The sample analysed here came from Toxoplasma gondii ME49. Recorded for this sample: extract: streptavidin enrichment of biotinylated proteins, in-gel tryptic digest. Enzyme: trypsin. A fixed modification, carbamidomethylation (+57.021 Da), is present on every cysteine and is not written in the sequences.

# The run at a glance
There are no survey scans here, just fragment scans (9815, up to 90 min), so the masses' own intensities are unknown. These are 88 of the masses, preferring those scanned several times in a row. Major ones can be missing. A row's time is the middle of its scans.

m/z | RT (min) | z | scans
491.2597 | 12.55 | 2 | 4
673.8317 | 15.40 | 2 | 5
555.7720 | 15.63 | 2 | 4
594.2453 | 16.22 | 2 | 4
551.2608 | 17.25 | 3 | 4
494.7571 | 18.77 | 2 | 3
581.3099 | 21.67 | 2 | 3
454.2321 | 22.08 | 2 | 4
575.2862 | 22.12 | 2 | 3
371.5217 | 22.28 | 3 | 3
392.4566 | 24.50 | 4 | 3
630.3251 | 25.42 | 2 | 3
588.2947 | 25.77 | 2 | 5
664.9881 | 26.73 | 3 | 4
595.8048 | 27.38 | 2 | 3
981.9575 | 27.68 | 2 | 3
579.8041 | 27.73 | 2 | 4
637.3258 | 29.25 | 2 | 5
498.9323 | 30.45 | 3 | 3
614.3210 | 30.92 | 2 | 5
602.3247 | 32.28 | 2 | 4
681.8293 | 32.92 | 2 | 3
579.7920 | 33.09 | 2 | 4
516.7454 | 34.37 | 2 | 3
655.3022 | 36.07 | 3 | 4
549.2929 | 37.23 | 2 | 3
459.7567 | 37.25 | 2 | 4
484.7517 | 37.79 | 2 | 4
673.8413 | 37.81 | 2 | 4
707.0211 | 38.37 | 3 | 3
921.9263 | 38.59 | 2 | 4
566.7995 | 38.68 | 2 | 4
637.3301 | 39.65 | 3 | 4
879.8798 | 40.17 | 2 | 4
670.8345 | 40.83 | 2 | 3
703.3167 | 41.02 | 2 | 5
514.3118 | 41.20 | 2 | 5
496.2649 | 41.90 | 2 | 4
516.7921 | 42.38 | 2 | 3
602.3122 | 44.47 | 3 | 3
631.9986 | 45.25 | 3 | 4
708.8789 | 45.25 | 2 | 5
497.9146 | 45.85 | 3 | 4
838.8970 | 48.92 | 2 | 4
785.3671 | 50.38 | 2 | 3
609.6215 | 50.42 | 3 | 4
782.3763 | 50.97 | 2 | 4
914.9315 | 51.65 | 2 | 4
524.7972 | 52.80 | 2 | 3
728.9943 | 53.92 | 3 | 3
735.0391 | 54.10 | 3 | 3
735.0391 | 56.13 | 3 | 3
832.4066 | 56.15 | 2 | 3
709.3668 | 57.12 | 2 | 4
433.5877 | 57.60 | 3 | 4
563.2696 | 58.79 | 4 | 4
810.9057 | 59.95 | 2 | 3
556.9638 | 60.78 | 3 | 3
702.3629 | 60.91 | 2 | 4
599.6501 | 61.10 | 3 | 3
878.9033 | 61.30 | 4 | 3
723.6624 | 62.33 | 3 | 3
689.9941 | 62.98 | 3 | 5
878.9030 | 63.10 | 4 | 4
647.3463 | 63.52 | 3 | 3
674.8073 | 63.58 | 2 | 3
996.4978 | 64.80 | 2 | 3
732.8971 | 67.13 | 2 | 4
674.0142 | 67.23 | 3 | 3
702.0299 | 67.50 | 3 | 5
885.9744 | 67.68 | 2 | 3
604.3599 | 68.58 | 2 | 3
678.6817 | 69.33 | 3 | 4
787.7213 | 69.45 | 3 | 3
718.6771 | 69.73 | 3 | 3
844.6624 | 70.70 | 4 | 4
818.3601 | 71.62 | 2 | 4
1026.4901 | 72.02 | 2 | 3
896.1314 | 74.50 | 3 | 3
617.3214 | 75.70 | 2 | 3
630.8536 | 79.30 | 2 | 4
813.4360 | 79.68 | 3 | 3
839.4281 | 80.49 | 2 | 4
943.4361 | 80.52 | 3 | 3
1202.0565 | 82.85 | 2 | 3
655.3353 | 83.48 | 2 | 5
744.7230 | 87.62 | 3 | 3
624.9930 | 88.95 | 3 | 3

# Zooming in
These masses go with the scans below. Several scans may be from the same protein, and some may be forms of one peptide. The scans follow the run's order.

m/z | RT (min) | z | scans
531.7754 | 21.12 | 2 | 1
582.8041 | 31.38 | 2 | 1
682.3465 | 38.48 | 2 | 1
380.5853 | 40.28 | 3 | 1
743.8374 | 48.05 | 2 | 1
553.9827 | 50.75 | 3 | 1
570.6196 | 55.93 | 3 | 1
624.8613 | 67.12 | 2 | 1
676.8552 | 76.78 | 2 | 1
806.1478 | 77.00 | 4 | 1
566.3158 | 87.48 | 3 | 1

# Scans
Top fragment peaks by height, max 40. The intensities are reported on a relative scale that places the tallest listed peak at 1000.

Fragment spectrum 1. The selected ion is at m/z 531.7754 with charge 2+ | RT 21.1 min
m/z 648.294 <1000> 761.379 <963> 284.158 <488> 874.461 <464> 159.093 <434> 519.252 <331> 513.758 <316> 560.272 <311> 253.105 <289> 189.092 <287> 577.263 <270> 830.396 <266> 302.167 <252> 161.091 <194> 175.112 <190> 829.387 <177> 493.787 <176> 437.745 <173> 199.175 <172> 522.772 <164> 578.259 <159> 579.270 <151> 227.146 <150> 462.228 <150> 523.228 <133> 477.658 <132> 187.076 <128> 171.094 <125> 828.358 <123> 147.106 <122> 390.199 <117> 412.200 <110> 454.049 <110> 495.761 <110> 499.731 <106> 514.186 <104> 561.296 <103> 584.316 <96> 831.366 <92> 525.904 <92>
Suggested sequence: TSLLEEQSR - very high, 99%
From: HEAT repeat-containing protein (TGME49_229180, A0A125YUH4)
Ions assigned:
519.252 → y4
648.294 → y5
761.379 → y6
874.461 → y7
302.167 → b3
284.158 → b3-H2O
161.091 → a2
522.772 → p-H2O 2+

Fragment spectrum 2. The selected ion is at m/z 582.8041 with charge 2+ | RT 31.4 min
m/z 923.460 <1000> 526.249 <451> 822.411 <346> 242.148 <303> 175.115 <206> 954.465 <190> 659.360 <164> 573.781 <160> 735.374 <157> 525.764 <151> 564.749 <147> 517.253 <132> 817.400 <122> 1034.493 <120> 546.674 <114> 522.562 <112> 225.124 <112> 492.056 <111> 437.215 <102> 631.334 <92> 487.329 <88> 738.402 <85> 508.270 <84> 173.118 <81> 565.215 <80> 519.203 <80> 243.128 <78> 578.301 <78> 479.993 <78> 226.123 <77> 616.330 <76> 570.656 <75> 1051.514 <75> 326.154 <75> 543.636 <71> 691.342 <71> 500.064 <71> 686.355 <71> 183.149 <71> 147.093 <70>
Suggested sequence: LQTSGQIFDR - very high, 99%
From: Uncharacterized protein (TGME49_230220, S8F315)
Ions assigned:
437.215 → y3
735.374 → y6
822.411 → y7
923.460 → y8
1051.514 → y9
242.148 → b2
1034.493 → y9-NH3
517.253 → y9-H2O 2+
225.124 → b2-NH3

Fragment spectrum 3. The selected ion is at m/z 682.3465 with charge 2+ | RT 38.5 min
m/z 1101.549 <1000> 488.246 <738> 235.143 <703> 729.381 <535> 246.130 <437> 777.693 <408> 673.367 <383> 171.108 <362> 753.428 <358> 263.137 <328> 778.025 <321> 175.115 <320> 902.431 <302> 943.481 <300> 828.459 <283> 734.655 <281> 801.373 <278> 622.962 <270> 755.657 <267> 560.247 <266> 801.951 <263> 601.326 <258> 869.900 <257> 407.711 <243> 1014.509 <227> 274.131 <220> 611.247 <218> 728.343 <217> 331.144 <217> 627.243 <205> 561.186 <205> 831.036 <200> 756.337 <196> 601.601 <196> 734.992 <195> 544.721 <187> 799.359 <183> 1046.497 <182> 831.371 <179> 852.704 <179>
Suggested sequence: VYSADVQIPTDR - very high, 99%
From: Autophagy-related protein 101 (TGME49_273790, S8EZ00)
Ions assigned:
175.115 → y1
488.246 → y4
601.326 → y5
729.381 → y6
828.459 → y7
943.481 → y8
1014.509 → y9
1101.549 → y10
263.137 → b2
235.143 → a2

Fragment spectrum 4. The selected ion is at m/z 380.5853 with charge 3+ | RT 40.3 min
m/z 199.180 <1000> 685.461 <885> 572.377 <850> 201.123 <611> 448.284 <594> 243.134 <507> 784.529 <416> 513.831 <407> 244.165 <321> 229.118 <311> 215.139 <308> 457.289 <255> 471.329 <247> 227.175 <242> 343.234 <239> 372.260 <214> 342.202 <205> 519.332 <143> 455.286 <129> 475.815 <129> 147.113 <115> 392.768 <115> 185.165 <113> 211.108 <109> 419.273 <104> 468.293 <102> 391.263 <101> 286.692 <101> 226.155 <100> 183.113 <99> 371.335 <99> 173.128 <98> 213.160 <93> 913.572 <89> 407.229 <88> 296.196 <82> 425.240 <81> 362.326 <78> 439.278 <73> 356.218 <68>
Suggested sequence: LLEVLTVKPK - very high, 99%
From: HEAT repeat-containing protein (TGME49_229180, A0A125YUH4)
Ions assigned:
147.113 → y1
244.165 → y2
372.260 → y3
471.329 → y4
572.377 → y5
286.692 → y5 2+
685.461 → y6
343.234 → y6 2+
784.529 → y7
392.768 → y7 2+
913.572 → y8
457.289 → y8 2+
513.831 → y9 2+
227.175 → b2
356.218 → b3
455.286 → b4
226.155 → y2-H2O
448.284 → y8-H2O 2+
199.180 → a2
173.128 → int(TV-CO)
183.113 → int(TV-H2O)
185.165 → int(VL-CO)
201.123 → int(TV)
211.108 → int(EV-H2O)
213.160 → int(VL)
215.139 → int(LT)
229.118 → int(EV)
243.134 → int(LE)
342.202 → int(LEV)

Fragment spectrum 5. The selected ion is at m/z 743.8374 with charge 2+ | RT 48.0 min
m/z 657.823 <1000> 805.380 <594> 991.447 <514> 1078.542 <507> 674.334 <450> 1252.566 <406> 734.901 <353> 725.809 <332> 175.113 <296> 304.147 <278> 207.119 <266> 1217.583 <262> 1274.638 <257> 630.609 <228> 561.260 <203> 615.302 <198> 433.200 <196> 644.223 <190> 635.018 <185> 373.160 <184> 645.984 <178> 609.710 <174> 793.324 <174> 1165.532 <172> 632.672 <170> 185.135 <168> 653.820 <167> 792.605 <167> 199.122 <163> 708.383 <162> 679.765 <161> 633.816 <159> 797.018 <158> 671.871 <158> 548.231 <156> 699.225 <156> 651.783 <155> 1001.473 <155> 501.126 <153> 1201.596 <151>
Suggested sequence: FSSSSWMLQEER - very high, 99%
From: Autophagy-related protein 101 (TGME49_273790, S8EZ00)
Ions assigned:
433.200 → y3
561.260 → y4
674.334 → y5
805.380 → y6
991.447 → y7
1165.532 → y9
1252.566 → y10

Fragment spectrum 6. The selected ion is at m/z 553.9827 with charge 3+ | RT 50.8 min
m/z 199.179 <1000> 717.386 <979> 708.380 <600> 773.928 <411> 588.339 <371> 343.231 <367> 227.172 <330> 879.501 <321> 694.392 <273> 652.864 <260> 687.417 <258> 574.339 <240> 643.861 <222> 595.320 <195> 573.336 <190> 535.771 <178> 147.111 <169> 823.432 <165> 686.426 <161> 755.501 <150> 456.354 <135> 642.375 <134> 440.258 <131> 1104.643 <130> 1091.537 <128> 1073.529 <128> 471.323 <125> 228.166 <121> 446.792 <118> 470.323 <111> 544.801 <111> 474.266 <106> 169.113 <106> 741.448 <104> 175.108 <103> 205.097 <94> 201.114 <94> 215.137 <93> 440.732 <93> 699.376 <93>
Suggested sequence: LLEEAPDHSVLLPVK - very high, 99%
From: Protein kinase domain-containing protein (TGME49_245580, S8ERI8)
Ions assigned:
147.111 → y1
343.231 → y3
755.501 → y7
1104.643 → y10
588.339 → y11 2+
652.864 → y12 2+
717.386 → y13 2+
773.928 → y14 2+
227.172 → b2
1091.537 → b10
643.861 → y12-H2O 2+
708.380 → y13-H2O 2+
1073.529 → b10-H2O
199.179 → a2

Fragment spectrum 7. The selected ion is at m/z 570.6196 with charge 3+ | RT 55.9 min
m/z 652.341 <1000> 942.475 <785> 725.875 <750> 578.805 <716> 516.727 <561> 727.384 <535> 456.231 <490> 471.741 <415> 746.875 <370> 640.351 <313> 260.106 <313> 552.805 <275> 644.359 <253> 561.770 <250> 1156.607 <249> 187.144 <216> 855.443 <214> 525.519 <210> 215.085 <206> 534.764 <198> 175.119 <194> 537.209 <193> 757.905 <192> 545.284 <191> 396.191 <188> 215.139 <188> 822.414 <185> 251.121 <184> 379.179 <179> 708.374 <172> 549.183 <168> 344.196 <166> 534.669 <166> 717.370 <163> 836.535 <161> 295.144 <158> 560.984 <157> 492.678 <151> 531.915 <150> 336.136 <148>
Suggested sequence: AGMFFTISQSALSHGR - very high, 99%
From: Protein kinase domain-containing protein (TGME49_245580, S8ERI8)
Ions assigned:
175.119 → y1
456.231 → y4
640.351 → y6
727.384 → y7
855.443 → y8
942.475 → y9
471.741 → y9 2+
1156.607 → y11
578.805 → y11 2+
652.341 → y12 2+
725.875 → y13 2+
260.106 → b3
187.144 → int(TI-CO)
215.139 → int(TI)
295.144 → int(FF)
336.136 → int(GMF)
396.191 → int(FFT)

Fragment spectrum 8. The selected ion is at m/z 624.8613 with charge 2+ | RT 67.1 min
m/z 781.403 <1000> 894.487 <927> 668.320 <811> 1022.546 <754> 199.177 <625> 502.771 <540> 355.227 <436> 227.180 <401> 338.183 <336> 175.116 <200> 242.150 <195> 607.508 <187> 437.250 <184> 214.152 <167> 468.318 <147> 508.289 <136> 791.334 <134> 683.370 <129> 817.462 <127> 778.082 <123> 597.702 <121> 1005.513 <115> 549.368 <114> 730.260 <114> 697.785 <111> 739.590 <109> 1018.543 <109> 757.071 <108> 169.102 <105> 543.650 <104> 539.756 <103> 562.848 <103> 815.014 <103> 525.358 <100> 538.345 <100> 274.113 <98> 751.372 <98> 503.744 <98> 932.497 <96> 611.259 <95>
Suggested sequence: LLQILCAVYR - very high, 99%
From: HEAT repeat-containing protein (TGME49_229180, A0A125YUH4)
Ions assigned:
338.183 → y2
437.250 → y3
508.289 → y4
668.320 → y5
781.403 → y6
894.487 → y7
1022.546 → y8
468.318 → b4
1005.513 → y8-NH3
242.150 → int(LQ)

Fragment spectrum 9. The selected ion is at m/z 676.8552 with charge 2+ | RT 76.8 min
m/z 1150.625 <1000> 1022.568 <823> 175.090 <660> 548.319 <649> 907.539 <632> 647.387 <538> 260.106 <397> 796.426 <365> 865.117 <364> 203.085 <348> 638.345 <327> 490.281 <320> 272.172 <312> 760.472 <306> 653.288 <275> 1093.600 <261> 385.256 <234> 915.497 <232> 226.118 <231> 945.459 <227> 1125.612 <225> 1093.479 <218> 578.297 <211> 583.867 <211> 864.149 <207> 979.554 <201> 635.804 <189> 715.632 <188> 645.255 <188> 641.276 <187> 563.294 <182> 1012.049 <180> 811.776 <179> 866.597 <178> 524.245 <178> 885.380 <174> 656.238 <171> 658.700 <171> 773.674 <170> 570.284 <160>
Suggested sequence: AMGADFLVYLPR - very high, 99%
From: HEAT repeat-containing protein (TGME49_229180, A0A125YUH4)
Ions assigned:
272.172 → y2
385.256 → y3
548.319 → y4
647.387 → y5
760.472 → y6
907.539 → y7
1022.568 → y8
1093.600 → y9
1150.625 → y10
203.085 → b2
260.106 → b3
175.090 → a2

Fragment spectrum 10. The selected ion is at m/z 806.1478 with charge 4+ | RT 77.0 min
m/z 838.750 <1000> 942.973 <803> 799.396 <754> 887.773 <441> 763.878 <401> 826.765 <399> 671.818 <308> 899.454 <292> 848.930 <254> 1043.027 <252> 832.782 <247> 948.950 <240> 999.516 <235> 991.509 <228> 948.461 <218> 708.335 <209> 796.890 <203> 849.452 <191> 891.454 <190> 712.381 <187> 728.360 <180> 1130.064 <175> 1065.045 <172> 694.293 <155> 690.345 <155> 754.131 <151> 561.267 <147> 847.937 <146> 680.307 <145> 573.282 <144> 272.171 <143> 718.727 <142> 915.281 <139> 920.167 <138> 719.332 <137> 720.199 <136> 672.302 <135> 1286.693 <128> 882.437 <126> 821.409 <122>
Suggested sequence: AGDGFLFPGTSSSLSTVAALVDCSQSHRPTR - high, 90%
From: Not1 N-terminal domain, CCR4-Not complex component protein (TGME49_233020, A0A125YXV6)
Ions assigned:
671.818 → y11 2+
728.360 → y12 2+
763.878 → y13 2+
799.396 → y14 2+
848.930 → y15 2+
899.454 → y16 2+
942.973 → y17 2+
999.516 → y18 2+
1043.027 → y19 2+
1130.064 → y21 2+
838.750 → y24 3+
887.773 → y25 3+
561.267 → b6
708.335 → b7

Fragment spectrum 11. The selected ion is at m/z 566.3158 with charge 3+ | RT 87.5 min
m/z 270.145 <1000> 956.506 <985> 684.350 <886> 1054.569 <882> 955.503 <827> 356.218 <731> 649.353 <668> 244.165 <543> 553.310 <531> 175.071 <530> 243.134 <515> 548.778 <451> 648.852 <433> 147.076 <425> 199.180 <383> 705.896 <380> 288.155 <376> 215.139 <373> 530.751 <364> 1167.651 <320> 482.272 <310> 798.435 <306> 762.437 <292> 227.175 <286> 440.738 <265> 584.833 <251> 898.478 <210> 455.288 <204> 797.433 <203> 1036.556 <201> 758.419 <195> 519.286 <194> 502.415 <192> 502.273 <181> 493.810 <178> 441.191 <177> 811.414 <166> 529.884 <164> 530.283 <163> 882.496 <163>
Suggested sequence: SSLLEIVGTLMATHPK - very high, 99%
From: HEAT repeat-containing protein (TGME49_229180, A0A125YUH4)
Ions assigned:
244.165 → y2
482.272 → y4
553.310 → y5
684.350 → y6
797.433 → y7
898.478 → y8
955.503 → y9
1054.569 → y10
1167.651 → y11
648.852 → y12 2+
175.071 → b2
288.155 → b3
530.283 → b5
440.738 → y8-H2O 2+
1036.556 → y10-H2O
270.145 → b3-H2O
882.496 → b9-H2O
147.076 → a2
199.180 → int(LL-CO)
215.139 → int(TL)
227.175 → int(LL)
243.134 → int(LE)
356.218 → int(LLE)
441.191 → int(MATH)
455.288 → int(LEIV)
649.353 → y12 2+ M+1
956.506 → y9 M+1

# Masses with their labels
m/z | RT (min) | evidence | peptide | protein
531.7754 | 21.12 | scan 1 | TSLLEEQSR | HEAT repeat-containing protein (A0A125YUH4)
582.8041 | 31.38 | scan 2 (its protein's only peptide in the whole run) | LQTSGQIFDR | Uncharacterized protein (S8F315) (rests on one peptide)
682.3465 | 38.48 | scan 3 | VYSADVQIPTDR | Autophagy-related protein 101 (S8EZ00)
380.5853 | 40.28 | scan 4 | LLEVLTVKPK | HEAT repeat-containing protein (A0A125YUH4)
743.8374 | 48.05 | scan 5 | FSSSSWMLQEER | Autophagy-related protein 101 (S8EZ00)
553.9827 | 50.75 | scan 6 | LLEEAPDHSVLLPVK | Protein kinase domain-containing protein (S8ERI8)
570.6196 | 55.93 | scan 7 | AGMFFTISQSALSHGR | Protein kinase domain-containing protein (S8ERI8)
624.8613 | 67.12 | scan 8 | LLQILCAVYR | HEAT repeat-containing protein (A0A125YUH4)
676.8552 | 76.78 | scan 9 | AMGADFLVYLPR | HEAT repeat-containing protein (A0A125YUH4)
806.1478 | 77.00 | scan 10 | AGDGFLFPGTSSSLSTVAALVDCSQSHRPTR | Not1 N-terminal domain, CCR4-Not complex component protein (A0A125YXV6)
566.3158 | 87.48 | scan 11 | SSLLEIVGTLMATHPK | HEAT repeat-containing protein (A0A125YUH4)

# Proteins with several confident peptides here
- Scans 1, 4, 8, 9 and 11: 5 peptides of HEAT repeat-containing protein (TGME49_229180, A0A125YUH4). These scans cover residues 713-724, 729-738, 766-774, 978-993 and 1181-1190 of its 1238 residues.
- Scans 3 and 5: 2 peptides of Autophagy-related protein 101 (TGME49_273790, S8EZ00). These scans cover residues 189-200 and 584-595 of its 675 residues.
- Scans 6 and 7: 2 peptides of Protein kinase domain-containing protein (TGME49_245580, S8ERI8). These scans cover residues 1085-1100 and 1569-1583 of its 2335 residues.